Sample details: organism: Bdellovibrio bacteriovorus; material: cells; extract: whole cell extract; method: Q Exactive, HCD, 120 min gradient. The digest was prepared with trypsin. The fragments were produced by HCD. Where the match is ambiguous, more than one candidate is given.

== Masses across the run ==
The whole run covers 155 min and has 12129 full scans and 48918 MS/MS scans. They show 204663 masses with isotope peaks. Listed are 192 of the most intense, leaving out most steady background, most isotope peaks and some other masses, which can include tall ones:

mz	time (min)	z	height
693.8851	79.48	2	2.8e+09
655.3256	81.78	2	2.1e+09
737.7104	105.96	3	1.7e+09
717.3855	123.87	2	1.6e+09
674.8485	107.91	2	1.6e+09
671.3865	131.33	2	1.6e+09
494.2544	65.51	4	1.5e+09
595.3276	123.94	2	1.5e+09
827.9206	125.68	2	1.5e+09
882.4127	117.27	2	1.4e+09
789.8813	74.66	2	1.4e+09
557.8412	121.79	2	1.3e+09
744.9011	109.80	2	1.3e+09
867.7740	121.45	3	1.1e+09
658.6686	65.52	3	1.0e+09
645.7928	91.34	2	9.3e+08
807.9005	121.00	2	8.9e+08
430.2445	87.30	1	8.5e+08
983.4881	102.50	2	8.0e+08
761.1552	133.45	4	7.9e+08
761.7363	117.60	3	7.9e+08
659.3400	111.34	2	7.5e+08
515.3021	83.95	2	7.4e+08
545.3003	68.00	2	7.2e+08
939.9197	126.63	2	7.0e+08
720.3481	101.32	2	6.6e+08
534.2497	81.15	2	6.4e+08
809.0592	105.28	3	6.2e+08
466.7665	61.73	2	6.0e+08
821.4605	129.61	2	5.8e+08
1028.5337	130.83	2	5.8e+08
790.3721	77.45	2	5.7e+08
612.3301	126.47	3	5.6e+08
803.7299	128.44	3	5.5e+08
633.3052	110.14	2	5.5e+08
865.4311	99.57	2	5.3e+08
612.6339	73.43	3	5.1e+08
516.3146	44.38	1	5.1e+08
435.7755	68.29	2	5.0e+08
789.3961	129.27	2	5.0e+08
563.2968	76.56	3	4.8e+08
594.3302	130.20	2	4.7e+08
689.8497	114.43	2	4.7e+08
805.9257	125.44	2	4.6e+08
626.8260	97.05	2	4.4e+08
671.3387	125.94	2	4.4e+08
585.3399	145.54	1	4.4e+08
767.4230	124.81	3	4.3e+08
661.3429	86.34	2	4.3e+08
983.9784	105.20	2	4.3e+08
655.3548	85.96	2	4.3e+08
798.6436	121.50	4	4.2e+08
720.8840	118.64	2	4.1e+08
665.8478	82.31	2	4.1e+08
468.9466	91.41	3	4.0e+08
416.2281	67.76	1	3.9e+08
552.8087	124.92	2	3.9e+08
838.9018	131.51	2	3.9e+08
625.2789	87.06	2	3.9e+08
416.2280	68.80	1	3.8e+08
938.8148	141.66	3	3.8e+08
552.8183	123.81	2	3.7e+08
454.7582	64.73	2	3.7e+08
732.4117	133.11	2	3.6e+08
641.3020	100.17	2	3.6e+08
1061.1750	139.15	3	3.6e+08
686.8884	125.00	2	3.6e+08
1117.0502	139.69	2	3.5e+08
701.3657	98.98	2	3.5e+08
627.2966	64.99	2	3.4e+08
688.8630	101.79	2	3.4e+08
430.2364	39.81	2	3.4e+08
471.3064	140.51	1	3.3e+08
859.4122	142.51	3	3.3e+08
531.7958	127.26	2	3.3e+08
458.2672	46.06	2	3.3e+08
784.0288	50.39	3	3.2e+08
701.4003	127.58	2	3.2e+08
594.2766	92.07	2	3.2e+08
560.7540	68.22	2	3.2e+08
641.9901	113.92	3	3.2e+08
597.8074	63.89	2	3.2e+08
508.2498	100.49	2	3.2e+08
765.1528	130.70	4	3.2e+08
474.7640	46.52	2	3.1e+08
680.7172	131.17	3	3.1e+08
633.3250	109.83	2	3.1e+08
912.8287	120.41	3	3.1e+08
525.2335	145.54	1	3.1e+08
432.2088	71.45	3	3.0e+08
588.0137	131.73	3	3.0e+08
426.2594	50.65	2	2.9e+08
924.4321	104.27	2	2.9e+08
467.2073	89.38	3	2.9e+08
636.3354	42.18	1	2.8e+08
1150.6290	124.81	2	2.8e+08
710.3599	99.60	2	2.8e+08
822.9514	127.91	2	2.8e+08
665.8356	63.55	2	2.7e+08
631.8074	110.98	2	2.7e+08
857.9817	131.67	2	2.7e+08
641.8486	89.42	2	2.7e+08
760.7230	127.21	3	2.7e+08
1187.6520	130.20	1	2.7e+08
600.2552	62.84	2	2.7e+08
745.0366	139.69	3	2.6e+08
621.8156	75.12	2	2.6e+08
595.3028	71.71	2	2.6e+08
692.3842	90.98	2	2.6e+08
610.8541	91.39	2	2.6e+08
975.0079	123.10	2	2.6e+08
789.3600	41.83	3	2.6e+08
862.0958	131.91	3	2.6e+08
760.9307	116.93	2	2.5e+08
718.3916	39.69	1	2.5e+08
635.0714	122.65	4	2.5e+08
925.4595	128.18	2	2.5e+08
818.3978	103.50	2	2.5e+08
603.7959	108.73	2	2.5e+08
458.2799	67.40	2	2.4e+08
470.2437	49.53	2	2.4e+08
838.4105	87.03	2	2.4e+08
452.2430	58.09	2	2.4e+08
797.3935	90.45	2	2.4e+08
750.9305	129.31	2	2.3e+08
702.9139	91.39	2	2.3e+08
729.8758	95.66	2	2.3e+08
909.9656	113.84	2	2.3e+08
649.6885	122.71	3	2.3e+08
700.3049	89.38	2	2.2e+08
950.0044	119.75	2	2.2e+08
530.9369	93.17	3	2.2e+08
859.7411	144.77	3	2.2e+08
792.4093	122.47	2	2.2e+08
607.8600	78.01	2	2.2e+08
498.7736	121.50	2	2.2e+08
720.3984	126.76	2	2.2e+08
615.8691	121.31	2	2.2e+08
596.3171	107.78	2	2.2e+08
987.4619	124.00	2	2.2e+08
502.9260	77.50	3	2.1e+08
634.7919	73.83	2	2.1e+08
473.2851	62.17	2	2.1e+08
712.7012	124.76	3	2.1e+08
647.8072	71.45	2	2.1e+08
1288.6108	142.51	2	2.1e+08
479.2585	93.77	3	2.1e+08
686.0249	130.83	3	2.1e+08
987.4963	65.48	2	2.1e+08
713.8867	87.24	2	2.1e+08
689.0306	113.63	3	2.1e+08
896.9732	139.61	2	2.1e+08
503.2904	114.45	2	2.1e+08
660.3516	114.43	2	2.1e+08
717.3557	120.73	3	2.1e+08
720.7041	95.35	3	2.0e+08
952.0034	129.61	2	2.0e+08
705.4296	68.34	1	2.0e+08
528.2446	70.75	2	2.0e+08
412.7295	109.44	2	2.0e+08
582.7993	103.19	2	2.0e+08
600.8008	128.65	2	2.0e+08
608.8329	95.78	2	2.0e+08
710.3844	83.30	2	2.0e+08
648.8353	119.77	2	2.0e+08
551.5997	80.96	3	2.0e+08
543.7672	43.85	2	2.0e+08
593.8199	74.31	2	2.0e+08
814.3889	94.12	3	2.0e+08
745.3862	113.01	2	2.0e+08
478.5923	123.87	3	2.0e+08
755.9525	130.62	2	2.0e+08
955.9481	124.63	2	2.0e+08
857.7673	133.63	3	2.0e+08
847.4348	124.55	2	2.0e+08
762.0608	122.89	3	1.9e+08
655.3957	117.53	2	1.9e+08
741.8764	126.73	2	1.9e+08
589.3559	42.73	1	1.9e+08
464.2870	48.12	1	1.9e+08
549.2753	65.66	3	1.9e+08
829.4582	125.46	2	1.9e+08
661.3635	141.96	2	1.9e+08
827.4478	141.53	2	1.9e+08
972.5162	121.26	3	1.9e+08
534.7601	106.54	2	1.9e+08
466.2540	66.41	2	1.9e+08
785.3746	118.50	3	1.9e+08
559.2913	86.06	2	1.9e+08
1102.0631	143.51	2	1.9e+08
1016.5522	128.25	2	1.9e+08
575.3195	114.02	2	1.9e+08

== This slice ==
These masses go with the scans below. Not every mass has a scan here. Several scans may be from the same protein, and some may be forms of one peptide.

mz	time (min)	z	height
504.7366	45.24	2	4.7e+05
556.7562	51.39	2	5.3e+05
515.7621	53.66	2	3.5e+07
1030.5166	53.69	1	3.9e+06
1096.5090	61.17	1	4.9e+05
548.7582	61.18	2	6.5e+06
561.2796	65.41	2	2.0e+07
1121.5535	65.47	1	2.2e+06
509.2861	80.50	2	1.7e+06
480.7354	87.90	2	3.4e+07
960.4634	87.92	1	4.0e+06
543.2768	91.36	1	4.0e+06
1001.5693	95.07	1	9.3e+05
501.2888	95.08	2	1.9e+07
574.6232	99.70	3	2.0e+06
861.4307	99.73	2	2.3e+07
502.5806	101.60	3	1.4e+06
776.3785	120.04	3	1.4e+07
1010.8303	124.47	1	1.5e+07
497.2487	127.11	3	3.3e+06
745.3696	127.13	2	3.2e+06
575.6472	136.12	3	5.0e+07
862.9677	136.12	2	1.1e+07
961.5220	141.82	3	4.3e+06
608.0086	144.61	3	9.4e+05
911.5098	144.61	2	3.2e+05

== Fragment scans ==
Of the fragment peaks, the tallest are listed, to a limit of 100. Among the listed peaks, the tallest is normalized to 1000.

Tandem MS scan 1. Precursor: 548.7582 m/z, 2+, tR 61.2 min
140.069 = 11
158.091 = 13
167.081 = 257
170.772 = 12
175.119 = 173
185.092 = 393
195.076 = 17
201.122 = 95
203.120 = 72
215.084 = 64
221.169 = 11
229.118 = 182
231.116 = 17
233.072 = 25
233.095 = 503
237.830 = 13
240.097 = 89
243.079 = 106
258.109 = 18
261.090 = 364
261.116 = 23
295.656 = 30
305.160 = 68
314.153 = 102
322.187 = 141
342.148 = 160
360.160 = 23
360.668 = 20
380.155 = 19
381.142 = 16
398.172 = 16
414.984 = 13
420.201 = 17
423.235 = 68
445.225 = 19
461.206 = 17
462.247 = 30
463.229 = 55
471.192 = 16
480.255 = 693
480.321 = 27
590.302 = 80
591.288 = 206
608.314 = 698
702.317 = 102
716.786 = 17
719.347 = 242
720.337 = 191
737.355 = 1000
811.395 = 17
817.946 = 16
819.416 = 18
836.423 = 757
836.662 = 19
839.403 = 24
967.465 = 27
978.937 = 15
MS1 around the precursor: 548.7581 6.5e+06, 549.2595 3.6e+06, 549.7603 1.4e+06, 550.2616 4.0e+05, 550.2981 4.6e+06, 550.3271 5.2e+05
Peak identities: 175.119: y1, 322.187: y2, 423.235: y3, 480.255: y4, 608.314: y5, 737.355: y6, 836.423: y7, 967.465: y8, 261.090: b2, 360.160: b3, 158.091: y1-NH3, 305.160: y2-NH3, 462.247: y4-H2O, 463.229: y4-NH3, 590.302: y5-H2O, 591.288: y5-NH3, 295.656: y5-H2O++, 719.347: y6-H2O, 360.668: y6-NH3++, 243.079: b2-H2O, 342.148: b3-H2O, 471.192: b4-H2O, 233.095: a2, 201.122: VE-CO internal, 203.120: MV-CO internal, 229.118: VE internal, 231.116: MV internal, 240.097: EQ-H2O internal, 258.109: EQ internal
Match: EMVEQGTFR (0.99)
Protein: Nitrogen fixation specific regulatory protein NifA (nifA, Q6MRD2)

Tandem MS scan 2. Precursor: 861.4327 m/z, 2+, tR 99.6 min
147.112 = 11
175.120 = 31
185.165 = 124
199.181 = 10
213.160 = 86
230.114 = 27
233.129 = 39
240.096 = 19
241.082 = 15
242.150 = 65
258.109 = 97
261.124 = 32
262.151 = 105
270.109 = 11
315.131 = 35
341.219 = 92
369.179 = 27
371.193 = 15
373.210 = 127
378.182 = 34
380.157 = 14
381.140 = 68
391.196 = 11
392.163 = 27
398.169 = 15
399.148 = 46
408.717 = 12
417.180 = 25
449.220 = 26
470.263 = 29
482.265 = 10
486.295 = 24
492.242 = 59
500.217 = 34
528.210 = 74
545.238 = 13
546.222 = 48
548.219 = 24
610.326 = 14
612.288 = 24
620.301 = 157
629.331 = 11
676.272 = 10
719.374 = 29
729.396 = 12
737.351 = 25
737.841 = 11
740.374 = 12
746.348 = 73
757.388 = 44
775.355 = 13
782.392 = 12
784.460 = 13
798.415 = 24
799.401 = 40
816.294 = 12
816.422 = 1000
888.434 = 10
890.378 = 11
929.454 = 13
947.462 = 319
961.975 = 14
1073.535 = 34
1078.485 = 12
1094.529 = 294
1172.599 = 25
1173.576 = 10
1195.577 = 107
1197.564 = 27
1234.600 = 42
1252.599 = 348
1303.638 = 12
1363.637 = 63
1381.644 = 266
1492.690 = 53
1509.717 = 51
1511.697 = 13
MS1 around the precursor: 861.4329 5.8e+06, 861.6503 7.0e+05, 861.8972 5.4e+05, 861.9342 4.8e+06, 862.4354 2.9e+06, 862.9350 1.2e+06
Peak identities: 175.120: y1, 262.151: y2, 391.196: y3, 492.242: y4, 620.301: y6, 719.374: y7, 816.422: y8, 408.717: y8++, 947.462: y9, 1094.529: y10, 1195.577: y11, 1252.599: y12, 1381.644: y13, 1509.717: y14, 213.160: b2, 341.219: b3, 470.263: b4, 798.415: y8-H2O, 799.401: y8-NH3, 929.454: y9-H2O, 1234.600: y12-H2O, 1363.637: y13-H2O, 1492.690: y14-NH3, 746.348: y14-H2O++, 610.326: b6-H2O, 757.388: b7-H2O, 888.434: b8-H2O, 185.165: a2, 230.114: GAT internal, 240.096: QE-H2O internal, 242.150: LQ internal, 258.109: QE internal, 315.131: QEG internal, 371.193: LQE internal
Match: VLQEGTFMPVGATESR (0.99)
Protein: Nitrogen fixation specific regulatory protein NifA (nifA, Q6MRD2)

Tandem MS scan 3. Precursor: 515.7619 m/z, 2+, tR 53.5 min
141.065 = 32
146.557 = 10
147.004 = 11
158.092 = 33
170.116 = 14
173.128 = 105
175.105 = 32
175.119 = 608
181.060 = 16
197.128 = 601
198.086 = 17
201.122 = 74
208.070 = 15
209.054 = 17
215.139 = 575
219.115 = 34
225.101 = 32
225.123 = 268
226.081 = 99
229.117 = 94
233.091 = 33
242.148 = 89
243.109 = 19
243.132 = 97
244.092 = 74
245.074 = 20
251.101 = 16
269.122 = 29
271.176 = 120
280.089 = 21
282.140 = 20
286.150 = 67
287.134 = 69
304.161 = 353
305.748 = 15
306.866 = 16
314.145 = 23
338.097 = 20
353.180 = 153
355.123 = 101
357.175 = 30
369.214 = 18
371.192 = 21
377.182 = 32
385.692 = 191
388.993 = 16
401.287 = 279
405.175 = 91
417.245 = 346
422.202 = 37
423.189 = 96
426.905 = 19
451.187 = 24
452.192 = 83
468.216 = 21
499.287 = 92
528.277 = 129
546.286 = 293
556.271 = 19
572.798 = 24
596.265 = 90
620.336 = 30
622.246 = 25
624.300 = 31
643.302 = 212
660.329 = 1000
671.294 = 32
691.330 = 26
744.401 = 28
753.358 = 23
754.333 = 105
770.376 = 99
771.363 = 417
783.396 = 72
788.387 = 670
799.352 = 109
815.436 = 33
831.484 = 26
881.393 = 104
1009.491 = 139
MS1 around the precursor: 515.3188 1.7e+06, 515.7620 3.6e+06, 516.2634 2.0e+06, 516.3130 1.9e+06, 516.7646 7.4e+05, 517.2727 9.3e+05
Peak identities: 175.119: y1, 304.161: y2, 417.245: y3, 546.286: y4, 660.329: y5, 788.387: y6, 243.132: b2, 371.192: b3, 158.092: y1-NH3, 286.150: y2-H2O, 287.134: y2-NH3, 528.277: y4-H2O, 643.302: y5-NH3, 770.376: y6-H2O, 771.363: y6-NH3, 385.692: y6-H2O++, 225.123: b2-H2O, 353.180: b3-H2O, 596.265: b5-H2O, 215.139: a2, 226.081: NE-H2O internal, 242.148: LQ internal, 243.109: QN internal, 244.092: NE internal, 357.175: NEI internal
Match: ELQNEIER (0.99)
Protein: Nitrogen fixation specific regulatory protein NifA (nifA, Q6MRD2)

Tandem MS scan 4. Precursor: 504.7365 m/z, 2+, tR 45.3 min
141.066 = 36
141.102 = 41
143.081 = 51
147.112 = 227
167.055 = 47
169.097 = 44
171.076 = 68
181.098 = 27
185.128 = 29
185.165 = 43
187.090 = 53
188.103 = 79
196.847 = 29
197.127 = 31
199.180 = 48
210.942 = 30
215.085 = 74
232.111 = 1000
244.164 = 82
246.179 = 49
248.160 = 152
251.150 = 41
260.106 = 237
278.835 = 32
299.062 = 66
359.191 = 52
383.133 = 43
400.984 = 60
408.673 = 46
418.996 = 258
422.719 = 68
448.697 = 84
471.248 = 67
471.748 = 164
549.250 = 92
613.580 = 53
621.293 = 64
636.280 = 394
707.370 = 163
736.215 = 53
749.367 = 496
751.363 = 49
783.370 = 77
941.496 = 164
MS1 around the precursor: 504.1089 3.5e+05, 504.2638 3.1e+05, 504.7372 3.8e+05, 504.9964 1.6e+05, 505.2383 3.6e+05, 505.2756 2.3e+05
Peak identities: 147.112: y1, 248.160: y2, 549.250: y5, 636.280: y6, 749.367: y7, 260.106: b2, 359.191: y3-H2O, 232.111: a2
Match: C[Carbamidomethyl]VLSGDETK (0.99)
Protein: Nitrogen fixation specific regulatory protein NifA (nifA, Q6MRD2)

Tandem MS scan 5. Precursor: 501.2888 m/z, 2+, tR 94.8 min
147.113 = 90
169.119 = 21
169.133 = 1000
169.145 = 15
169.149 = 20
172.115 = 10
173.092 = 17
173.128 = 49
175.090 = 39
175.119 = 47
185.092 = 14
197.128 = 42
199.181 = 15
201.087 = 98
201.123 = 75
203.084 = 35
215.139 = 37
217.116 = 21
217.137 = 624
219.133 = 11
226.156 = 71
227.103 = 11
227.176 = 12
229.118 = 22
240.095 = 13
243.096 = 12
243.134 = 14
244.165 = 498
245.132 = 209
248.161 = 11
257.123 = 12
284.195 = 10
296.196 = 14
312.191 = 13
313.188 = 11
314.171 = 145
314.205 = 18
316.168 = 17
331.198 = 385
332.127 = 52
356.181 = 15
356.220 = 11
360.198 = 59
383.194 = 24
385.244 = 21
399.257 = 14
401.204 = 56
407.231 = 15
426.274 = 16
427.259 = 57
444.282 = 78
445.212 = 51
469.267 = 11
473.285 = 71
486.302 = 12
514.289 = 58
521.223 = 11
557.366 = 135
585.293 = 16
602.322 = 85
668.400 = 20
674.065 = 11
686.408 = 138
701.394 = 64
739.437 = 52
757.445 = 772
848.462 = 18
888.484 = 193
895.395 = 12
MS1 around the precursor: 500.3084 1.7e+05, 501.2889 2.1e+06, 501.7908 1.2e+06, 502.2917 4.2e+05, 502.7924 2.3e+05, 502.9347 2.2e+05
Peak identities: 147.113: y1, 244.165: y2, 331.198: y3, 444.282: y4, 557.366: y5, 686.408: y6, 757.445: y7, 888.484: y8, 245.132: b2, 316.168: b3, 445.212: b4, 226.156: y2-H2O, 313.188: y3-H2O, 314.171: y3-NH3, 426.274: y4-H2O, 427.259: y4-NH3, 668.400: y6-H2O, 739.437: y7-H2O, 217.137: a2, 173.092: AE-CO internal, 175.090: MA-CO internal, 185.092: SP internal, 199.181: LL-CO internal, 201.087: AE internal, 203.084: MA internal, 215.139: EL-CO internal, 227.176: LL internal, 243.134: EL internal, 296.196: LLS-H2O internal, 314.205: LLS internal, 332.127: MAE internal, 356.220: ELL internal
Match: LMAELLSPK (0.99)
Protein: Nitrogen fixation specific regulatory protein NifA (nifA, Q6MRD2)
Probable second peptide in the scan: SLQQQAFVEIGQR, 3+, precursor 501.94. Ions: 175.119: y1, 201.123: b2, 360.198: y3, 473.285: y4, 602.322: y5, 701.394: y6, 848.462: y7

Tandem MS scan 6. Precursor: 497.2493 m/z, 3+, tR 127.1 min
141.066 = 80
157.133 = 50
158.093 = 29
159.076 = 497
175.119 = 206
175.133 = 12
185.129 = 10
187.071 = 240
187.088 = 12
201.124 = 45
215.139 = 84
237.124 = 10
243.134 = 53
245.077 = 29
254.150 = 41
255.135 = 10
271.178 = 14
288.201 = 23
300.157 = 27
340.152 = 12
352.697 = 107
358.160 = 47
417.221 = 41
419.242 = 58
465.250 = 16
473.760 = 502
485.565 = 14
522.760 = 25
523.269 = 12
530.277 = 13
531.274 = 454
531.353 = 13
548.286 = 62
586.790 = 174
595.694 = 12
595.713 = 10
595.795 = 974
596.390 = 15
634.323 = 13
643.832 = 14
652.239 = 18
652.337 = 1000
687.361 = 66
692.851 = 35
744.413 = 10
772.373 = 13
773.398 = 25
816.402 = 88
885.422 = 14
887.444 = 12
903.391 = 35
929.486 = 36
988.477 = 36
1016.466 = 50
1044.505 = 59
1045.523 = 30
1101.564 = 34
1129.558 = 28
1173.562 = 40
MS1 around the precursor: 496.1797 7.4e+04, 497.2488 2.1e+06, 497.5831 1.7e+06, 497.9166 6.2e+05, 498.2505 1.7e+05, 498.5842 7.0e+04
Peak identities: 175.119: y1, 288.201: y2, 419.242: y3, 548.286: y4, 352.697: y5++, 417.221: y6++, 473.760: y7++, 531.274: y8++, 595.795: y9++, 652.337: y10++, 187.071: b2, 300.157: b3, 158.093: y1-NH3, 271.178: y2-NH3, 530.277: y4-H2O, 687.361: y5-NH3, 816.402: y6-NH3, 929.486: y7-NH3, 465.250: y7-NH3++, 1044.505: y8-NH3, 522.760: y8-NH3++, 1173.562: y9-NH3, 586.790: y9-H2O++, 159.076: a2, 157.133: AL-CO internal, 185.129: AL internal, 215.139: LE-CO internal, 243.134: LE internal, 245.077: ED internal, 340.152: LED-H2O internal, 358.160: LED internal
Match: DALEDLEREMIR (0.99)
Protein: Nitrogen fixation specific regulatory protein NifA (nifA, Q6MRD2)

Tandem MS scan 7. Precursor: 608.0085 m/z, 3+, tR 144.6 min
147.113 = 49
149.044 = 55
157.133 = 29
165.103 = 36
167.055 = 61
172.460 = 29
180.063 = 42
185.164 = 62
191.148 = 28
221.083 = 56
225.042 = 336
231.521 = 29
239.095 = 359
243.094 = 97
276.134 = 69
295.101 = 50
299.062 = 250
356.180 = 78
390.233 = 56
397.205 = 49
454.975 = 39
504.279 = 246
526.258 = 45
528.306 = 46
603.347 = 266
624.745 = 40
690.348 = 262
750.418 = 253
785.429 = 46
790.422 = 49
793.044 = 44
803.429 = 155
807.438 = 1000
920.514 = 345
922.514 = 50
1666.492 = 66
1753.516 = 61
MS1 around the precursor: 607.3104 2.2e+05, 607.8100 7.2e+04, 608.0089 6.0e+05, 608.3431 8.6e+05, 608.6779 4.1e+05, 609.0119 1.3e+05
Peak identities: 147.113: y1, 390.233: y4, 504.279: y5, 603.347: y6, 750.418: y7, 807.438: y8, 920.514: y9, 276.134: b2, 690.348: b6, 803.429: b7, 785.429: b7-H2O
Match: FQTAIELVIGFVNGSVK (0.99)
Protein: ATP synthase subunit a (atpB, P0AB99, Escherichia coli)

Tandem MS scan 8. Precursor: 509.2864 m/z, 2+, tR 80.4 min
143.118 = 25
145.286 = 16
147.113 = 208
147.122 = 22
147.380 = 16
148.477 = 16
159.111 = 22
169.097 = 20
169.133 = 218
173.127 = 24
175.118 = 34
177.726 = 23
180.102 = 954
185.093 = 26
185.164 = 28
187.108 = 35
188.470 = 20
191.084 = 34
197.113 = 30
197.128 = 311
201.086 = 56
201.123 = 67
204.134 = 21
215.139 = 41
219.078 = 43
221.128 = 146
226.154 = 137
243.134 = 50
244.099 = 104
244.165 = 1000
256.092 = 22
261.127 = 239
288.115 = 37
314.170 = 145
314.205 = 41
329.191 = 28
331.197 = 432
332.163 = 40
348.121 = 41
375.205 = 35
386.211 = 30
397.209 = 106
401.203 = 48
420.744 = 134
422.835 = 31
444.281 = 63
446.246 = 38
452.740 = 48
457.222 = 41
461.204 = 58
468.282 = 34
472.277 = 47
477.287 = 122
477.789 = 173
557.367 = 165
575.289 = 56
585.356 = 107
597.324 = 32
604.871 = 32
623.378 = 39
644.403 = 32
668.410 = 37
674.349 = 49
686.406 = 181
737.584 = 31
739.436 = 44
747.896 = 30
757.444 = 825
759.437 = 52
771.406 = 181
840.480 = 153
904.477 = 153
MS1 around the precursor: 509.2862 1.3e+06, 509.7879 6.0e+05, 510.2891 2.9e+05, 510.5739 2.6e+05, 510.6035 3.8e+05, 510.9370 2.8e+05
Against scan 5, this peptide measures about 16.00 Da heavier. Shared peaks include scan 5's y1, y2, y3, y4, y5, y6 and y7. Moved by the same mass: that scan's b2 to 261.127, b3 to 332.163, b4 to 461.204, y8 to 904.477.
Peak identities: 147.113: y1, 244.165: y2, 331.197: y3, 444.281: y4, 557.367: y5, 686.406: y6, 757.444: y7, 904.477: y8, 452.740: y8++, 261.127: b2, 332.163: b3, 461.204: b4, 226.154: y2-H2O, 314.170: y3-NH3, 739.436: y7-H2O, 840.480: y8-CH4SO, 420.744: y8-CH4SO++, 197.128: b2-CH4SO, 397.209: b4-CH4SO, 623.378: b6-CH4SO, 477.287: prec-CH4SO++, 173.127: LS-CO internal, 185.093: SP internal, 191.084: M[Oxidation]A-CO internal, 201.086: AE internal, 201.123: LS internal, 215.139: EL-CO internal, 219.078: M[Oxidation]A internal, 243.134: EL internal, 314.205: LLS internal, 348.121: M[Oxidation]AE internal
Match: LM[Oxidation]AELLSPK (0.99)
Protein: Nitrogen fixation specific regulatory protein NifA (nifA, Q6MRD2)
Probable second peptide in the scan: TFPVEAPMK, 2+, precursor 510.27. Ions: 375.205: y3, 446.246: y4, 575.289: y5, 674.349: y6, 771.406: y7

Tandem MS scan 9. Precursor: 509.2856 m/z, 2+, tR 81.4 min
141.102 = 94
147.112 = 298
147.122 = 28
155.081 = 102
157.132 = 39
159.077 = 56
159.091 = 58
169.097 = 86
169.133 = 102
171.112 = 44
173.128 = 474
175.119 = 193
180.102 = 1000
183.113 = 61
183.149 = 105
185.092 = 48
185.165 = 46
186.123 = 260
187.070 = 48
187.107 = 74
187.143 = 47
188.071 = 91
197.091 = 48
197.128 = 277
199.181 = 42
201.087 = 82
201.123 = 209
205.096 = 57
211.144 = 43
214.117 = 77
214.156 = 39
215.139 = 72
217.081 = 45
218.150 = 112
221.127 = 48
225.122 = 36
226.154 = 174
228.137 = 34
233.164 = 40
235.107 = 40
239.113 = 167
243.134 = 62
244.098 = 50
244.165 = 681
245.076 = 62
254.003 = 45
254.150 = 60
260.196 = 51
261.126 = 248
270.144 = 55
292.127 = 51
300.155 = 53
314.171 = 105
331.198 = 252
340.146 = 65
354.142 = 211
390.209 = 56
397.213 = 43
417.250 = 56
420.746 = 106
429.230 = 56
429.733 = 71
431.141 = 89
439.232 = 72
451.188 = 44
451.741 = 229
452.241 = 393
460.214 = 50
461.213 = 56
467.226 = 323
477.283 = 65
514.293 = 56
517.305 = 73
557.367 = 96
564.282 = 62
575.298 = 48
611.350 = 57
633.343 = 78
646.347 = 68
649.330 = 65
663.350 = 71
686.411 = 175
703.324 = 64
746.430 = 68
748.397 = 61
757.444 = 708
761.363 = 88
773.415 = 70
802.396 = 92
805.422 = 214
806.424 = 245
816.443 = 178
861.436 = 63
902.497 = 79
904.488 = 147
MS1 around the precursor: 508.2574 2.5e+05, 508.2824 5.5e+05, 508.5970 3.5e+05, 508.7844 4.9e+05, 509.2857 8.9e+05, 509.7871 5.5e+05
Same precursor as scan 8. Shared peaks include scan 8's b4, y1, y2, y3, y5, y6, y7 and y8.
Peak identities: 147.112: y1, 244.165: y2, 331.198: y3, 557.367: y5, 686.411: y6, 757.444: y7, 904.488: y8, 261.126: b2, 461.213: b4, 226.154: y2-H2O, 314.171: y3-NH3, 197.128: b2-CH4SO, 477.283: prec-CH4SO++
Match: LM[Oxidation]AELLSPK (0.99)
Protein: Nitrogen fixation specific regulatory protein NifA (nifA, Q6MRD2)

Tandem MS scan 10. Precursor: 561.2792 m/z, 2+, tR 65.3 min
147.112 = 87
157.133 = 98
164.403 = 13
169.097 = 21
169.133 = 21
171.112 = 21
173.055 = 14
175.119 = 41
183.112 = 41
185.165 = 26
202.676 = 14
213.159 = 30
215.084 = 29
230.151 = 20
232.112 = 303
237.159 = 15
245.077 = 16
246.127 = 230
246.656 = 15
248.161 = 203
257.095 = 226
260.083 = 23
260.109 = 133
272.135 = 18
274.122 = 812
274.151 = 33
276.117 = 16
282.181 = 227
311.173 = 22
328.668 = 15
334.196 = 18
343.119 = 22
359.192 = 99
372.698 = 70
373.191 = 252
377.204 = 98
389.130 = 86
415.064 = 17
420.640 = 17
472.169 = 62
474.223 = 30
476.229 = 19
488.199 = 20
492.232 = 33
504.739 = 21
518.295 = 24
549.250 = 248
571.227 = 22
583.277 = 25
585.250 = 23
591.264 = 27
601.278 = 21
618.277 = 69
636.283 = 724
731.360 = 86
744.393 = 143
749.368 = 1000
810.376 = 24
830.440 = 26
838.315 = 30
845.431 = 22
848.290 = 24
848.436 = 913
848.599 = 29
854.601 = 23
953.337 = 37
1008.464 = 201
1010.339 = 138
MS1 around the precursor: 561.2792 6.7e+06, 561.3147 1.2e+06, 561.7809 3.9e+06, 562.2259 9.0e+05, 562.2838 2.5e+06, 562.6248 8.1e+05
Relative to scan 4, this peptide measures about 113.09 Da heavier. The peaks in common include scan 4's y1, y2, y5, y6 and y7. Moved by the same mass: that scan's b2 to 373.191 (b3 here).
Peak identities: 147.112: y1, 248.161: y2, 377.204: y3, 492.232: y4, 549.250: y5, 636.283: y6, 749.368: y7, 848.436: y8, 1008.464: y9, 504.739: y9++, 274.122: b2, 373.191: b3, 230.151: y2-H2O, 359.192: y3-H2O, 474.223: y4-H2O, 618.277: y6-H2O, 731.360: y7-H2O, 246.127: a2, 173.055: GD internal, 185.165: VL-CO internal, 213.159: VL internal, 245.077: DE internal, 389.130: SGDE internal
Match: LC[Carbamidomethyl]VLSGDETK (0.99)
Protein: Nitrogen fixation specific regulatory protein NifA (nifA, Q6MRD2)

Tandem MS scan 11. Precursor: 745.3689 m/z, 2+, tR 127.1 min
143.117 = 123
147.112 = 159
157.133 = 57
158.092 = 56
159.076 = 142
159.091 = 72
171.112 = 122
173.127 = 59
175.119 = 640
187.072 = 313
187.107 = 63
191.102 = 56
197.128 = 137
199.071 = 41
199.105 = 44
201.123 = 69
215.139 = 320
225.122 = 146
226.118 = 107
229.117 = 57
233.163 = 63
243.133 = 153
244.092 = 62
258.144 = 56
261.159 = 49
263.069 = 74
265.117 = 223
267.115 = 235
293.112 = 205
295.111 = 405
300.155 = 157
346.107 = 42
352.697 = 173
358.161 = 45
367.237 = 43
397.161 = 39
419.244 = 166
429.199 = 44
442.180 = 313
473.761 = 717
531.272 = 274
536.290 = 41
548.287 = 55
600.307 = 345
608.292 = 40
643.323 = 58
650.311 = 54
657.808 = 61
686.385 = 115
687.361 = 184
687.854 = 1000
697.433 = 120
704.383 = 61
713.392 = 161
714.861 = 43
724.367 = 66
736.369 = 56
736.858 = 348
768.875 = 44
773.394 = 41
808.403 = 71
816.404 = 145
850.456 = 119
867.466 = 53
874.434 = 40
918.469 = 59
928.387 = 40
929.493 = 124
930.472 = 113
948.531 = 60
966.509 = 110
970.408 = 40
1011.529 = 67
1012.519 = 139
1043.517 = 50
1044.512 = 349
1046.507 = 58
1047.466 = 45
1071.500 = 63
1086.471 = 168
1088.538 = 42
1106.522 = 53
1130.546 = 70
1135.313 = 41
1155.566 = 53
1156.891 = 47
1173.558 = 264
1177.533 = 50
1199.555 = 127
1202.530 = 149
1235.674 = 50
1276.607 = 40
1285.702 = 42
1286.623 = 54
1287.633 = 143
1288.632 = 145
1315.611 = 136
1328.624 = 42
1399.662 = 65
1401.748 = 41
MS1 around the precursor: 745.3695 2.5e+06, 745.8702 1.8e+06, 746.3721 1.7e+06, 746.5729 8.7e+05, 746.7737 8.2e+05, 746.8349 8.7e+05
Same neutral mass as scan 6, in a different charge state and at about the same time. Recurring here: scan 6's b2, b3, y1, y3, y4, y7++ and y8++.
Peak identities: 175.119: y1, 419.244: y3, 548.287: y4, 704.383: y5, 473.761: y7++, 531.272: y8++, 687.854: y11++, 187.072: b2, 300.155: b3, 429.199: b4, 1071.500: b9, 1202.530: b10, 1315.611: b11, 158.092: y1-NH3, 686.385: y5-H2O, 687.361: y5-NH3, 816.404: y6-NH3, 929.493: y7-NH3, 1043.517: y8-H2O, 1044.512: y8-NH3, 1173.558: y9-NH3, 1286.623: y10-NH3, 643.323: y10-H2O++, 159.076: a2, 1287.633: a11, 736.369: prec-H2O++, 736.858: prec-NH3++, 201.123: DL-CO internal, 215.139: LE-CO internal, 225.122: LE-H2O internal, 229.117: DL internal, 243.133: LE internal, 358.161: LED internal, 1288.632: a11 isotope
Match: DALEDLEREMIR (0.99)
Protein: Nitrogen fixation specific regulatory protein NifA (nifA, Q6MRD2)

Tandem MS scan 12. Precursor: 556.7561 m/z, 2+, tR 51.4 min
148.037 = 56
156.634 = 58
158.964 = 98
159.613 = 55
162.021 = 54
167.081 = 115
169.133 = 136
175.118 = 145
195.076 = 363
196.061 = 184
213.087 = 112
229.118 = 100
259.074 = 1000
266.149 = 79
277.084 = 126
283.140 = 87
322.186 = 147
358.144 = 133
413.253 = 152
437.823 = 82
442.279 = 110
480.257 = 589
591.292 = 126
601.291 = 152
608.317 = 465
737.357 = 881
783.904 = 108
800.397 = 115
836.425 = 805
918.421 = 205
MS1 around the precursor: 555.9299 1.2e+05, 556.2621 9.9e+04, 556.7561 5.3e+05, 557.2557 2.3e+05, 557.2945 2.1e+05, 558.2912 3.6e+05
Compared with scan 1, this peptide measures about 16.00 Da heavier. Shared peaks include scan 1's y1, y2, y4, y5, y6 and y7. Moved by the same mass: that scan's b2 to 277.084.
Peak identities: 175.118: y1, 322.186: y2, 480.257: y4, 608.317: y5, 737.357: y6, 836.425: y7, 277.084: b2, 591.292: y5-NH3, 213.087: b2-CH4SO, 259.074: b2-H2O, 358.144: b3-H2O, 229.118: VE internal
Match: EM[Oxidation]VEQGTFR (0.99)
Protein: Nitrogen fixation specific regulatory protein NifA (nifA, Q6MRD2)

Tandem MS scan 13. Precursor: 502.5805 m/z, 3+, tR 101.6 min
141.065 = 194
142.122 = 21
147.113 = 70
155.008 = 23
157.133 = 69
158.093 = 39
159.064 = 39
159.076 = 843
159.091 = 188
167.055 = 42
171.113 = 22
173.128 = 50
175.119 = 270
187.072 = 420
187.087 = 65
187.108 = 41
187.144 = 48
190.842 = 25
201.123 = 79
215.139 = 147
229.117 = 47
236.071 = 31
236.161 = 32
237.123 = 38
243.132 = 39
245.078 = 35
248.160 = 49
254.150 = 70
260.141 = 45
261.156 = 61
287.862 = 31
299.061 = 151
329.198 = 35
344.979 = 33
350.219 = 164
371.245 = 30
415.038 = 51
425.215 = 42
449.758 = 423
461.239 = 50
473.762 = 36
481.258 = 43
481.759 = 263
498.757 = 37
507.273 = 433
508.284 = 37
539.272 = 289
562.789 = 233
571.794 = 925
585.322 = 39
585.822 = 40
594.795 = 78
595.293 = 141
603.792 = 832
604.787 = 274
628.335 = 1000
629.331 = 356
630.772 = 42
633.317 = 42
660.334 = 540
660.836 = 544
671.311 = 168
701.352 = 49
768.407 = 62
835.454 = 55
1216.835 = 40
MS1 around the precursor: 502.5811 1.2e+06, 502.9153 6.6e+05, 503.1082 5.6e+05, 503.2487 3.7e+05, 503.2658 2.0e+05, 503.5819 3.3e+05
Relative to scan 6, this peptide measures about 15.99 Da heavier. The peaks in common include scan 6's b2 and y1. Shifted by that mass, divided by the ion's charge: scan 6's y6++ to 425.215, y7++ to 481.759, y8++ to 539.272, y9++ to 603.792, y10++ to 660.334.
Peak identities: 175.119: y1, 425.215: y6++, 481.759: y7++, 539.272: y8++, 603.792: y9++, 660.334: y10++, 187.072: b2, 158.093: y1-NH3, 449.758: y7-CH4SO++, 507.273: y8-CH4SO++, 571.794: y9-CH4SO++, 628.335: y10-CH4SO++, 159.076: a2, 660.836: y10++ isotope
Match: DALEDLEREM[Oxidation]IR (0.99)
Protein: Nitrogen fixation specific regulatory protein NifA (nifA, Q6MRD2)

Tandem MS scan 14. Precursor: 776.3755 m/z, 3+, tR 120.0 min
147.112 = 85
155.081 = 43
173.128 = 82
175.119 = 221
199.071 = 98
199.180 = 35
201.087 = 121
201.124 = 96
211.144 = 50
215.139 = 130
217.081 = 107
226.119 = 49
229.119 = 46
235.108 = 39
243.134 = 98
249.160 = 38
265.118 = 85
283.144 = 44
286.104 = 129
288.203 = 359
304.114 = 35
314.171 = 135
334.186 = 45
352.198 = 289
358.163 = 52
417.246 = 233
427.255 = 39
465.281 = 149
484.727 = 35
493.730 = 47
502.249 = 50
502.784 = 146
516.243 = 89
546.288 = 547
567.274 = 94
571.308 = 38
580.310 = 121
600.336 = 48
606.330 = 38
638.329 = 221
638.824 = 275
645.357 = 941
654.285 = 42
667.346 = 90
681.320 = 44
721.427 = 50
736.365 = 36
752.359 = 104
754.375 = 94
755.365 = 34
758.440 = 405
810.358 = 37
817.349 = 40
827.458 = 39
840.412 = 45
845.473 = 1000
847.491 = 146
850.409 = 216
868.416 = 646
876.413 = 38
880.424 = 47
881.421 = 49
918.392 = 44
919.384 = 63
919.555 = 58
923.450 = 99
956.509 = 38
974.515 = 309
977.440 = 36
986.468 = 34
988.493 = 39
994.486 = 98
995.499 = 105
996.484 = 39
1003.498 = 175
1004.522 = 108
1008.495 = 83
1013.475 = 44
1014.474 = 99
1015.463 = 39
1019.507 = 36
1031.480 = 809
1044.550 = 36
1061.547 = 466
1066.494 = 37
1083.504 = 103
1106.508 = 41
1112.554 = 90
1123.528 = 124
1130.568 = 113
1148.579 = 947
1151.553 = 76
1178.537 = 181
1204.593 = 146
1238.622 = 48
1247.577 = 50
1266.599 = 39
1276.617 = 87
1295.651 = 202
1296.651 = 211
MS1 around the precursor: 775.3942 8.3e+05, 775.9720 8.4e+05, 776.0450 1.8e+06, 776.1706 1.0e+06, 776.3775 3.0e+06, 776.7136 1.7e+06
Peak identities: no ion series assigned
Match: unknown

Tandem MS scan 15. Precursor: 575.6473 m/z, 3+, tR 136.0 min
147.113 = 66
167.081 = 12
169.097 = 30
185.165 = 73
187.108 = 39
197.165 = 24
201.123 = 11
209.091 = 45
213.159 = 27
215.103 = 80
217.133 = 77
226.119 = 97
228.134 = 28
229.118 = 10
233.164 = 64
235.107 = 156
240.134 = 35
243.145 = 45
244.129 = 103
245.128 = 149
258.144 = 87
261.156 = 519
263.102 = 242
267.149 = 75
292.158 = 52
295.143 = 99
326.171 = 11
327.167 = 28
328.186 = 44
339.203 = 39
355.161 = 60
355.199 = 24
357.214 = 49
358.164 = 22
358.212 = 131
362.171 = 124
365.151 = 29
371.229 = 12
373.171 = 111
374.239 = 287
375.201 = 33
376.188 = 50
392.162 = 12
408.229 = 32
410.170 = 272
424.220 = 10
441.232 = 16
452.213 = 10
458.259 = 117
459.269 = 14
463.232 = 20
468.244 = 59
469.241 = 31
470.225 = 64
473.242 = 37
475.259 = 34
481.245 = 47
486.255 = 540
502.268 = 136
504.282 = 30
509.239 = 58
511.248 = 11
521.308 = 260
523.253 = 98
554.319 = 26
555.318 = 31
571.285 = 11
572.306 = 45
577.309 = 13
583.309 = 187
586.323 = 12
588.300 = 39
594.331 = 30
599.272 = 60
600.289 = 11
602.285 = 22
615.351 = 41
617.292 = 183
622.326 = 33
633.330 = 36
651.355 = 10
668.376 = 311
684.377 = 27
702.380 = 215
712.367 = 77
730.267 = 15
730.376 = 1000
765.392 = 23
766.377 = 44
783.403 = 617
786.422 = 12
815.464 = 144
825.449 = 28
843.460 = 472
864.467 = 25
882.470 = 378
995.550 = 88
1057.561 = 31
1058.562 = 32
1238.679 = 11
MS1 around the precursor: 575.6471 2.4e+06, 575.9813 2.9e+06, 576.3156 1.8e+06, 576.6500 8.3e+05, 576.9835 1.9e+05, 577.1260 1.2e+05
Peak identities: 147.113: y1, 261.156: y2, 374.239: y3, 521.308: y4, 668.376: y5, 783.403: y6, 882.470: y7, 995.550: y8, 258.144: b2, 373.171: b3, 486.255: b4, 583.309: b5, 292.158: b5++, 730.376: b6, 843.460: b7, 1057.561: b9, 243.145: y2-H2O, 244.129: y2-NH3, 357.214: y3-NH3, 504.282: y4-NH3, 651.355: y5-NH3, 765.392: y6-H2O, 766.377: y6-NH3, 864.467: y7-H2O, 240.134: b2-H2O, 355.161: b3-H2O, 468.244: b4-H2O, 712.367: b6-H2O, 825.449: b7-H2O, 458.259: a4, 702.380: a6, 815.464: a7, 185.165: LV-CO internal, 187.108: VD-CO internal, 201.123: DI-CO internal, 213.159: LV internal, 215.103: VD internal, 217.133: PF-CO internal, 228.134: LN internal, 229.118: DI internal, 235.107: DF-CO internal, 245.128: PF internal, 263.102: DF internal, 267.149: FF-CO internal, 295.143: FF internal, 326.171: DIP internal, 328.186: LVD internal, 358.212: IPF internal, 362.171: VDF internal, 375.201: FLN internal, 408.229: FFL internal, 410.170: DFF internal, 473.242: DIPF internal, 509.239: VDFF internal, 523.253: DFFL internal, 572.306: PFLVD internal, 1058.562: b9 isotope
Match: KEDIPFLVDFFLNK (0.99)
Protein: Nitrogen fixation specific regulatory protein NifA (nifA, Q6MRD2)

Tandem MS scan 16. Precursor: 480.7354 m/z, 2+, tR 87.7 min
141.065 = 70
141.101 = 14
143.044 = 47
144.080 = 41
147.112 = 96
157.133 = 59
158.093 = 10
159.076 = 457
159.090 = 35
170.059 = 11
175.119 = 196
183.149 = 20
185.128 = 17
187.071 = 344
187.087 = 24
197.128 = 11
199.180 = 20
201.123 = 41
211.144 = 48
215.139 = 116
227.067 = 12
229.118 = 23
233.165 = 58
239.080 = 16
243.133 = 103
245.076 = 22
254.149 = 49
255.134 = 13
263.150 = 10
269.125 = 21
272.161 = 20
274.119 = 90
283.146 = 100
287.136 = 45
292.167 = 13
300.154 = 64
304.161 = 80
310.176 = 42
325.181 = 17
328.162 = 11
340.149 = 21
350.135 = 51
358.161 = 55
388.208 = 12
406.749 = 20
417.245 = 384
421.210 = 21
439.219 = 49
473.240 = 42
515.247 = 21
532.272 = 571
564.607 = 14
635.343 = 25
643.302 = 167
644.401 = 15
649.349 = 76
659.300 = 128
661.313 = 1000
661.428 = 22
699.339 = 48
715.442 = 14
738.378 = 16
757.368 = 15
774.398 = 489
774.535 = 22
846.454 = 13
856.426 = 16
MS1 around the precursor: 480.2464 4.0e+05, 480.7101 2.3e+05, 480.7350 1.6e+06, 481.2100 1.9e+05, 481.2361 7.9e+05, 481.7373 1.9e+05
Against scan 11, the neutral mass is about 529.27 Da lighter. Recurring here: scan 11's b2, b3 and y1.
Peak identities: 175.119: y1, 304.161: y2, 417.245: y3, 532.272: y4, 661.313: y5, 774.398: y6, 187.071: b2, 300.154: b3, 158.093: y1-NH3, 287.136: y2-NH3, 515.247: y4-NH3, 643.302: y5-H2O, 757.368: y6-NH3, 159.076: a2, 272.161: a3, 157.133: AL-CO internal, 185.128: AL internal, 201.123: DL-CO internal, 215.139: LE-CO internal, 227.067: ED-H2O internal, 229.118: DL internal, 243.133: LE internal, 245.076: ED internal, 340.149: LED-H2O internal, 358.161: LED internal
Match: DALEDLER (0.99)
Protein: Nitrogen fixation specific regulatory protein NifA (nifA, Q6MRD2)

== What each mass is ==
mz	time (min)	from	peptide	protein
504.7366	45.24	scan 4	C[Carbamidomethyl]VLSGDETK	nifA
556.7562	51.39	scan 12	EM[Oxidation]VEQGTFR	nifA
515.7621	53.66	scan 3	ELQNEIER	nifA
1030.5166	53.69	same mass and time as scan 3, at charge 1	ELQNEIER	nifA
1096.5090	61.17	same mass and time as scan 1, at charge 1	EMVEQGTFR	nifA
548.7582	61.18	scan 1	EMVEQGTFR	nifA
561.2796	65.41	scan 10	LC[Carbamidomethyl]VLSGDETK	nifA
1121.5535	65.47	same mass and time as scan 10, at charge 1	LC[Carbamidomethyl]VLSGDETK	nifA
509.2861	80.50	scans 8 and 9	LM[Oxidation]AELLSPK	nifA
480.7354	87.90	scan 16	DALEDLER	nifA
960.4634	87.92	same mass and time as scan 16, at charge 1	DALEDLER	nifA
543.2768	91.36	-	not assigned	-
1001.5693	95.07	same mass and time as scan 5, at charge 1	LMAELLSPK	nifA
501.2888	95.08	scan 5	LMAELLSPK	nifA
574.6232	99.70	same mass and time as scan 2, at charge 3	VLQEGTFMPVGATESR	nifA
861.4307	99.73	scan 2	VLQEGTFMPVGATESR	nifA
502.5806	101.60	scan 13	DALEDLEREM[Oxidation]IR	nifA
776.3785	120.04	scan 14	not assigned	-
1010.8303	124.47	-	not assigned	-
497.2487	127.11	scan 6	DALEDLEREMIR	nifA
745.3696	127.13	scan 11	DALEDLEREMIR	nifA
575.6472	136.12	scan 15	KEDIPFLVDFFLNK	nifA
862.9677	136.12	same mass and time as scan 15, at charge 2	KEDIPFLVDFFLNK	nifA
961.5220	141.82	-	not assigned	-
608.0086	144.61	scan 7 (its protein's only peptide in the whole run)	FQTAIELVIGFVNGSVK	atpB (rests on one peptide)
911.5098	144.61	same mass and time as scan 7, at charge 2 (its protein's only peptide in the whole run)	FQTAIELVIGFVNGSVK	atpB (rests on one peptide)

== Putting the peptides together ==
- Scans 1, 2, 3, 4, 5, 6, 8, 9, 10, 11, 12, 13, 15 and 16: 9 peptides of Nitrogen fixation specific regulatory protein NifA (nifA, Q6MRD2). These scans cover residues 333-348, 364-372, 393-406, 437-463 and 484-495 of its 535 residues.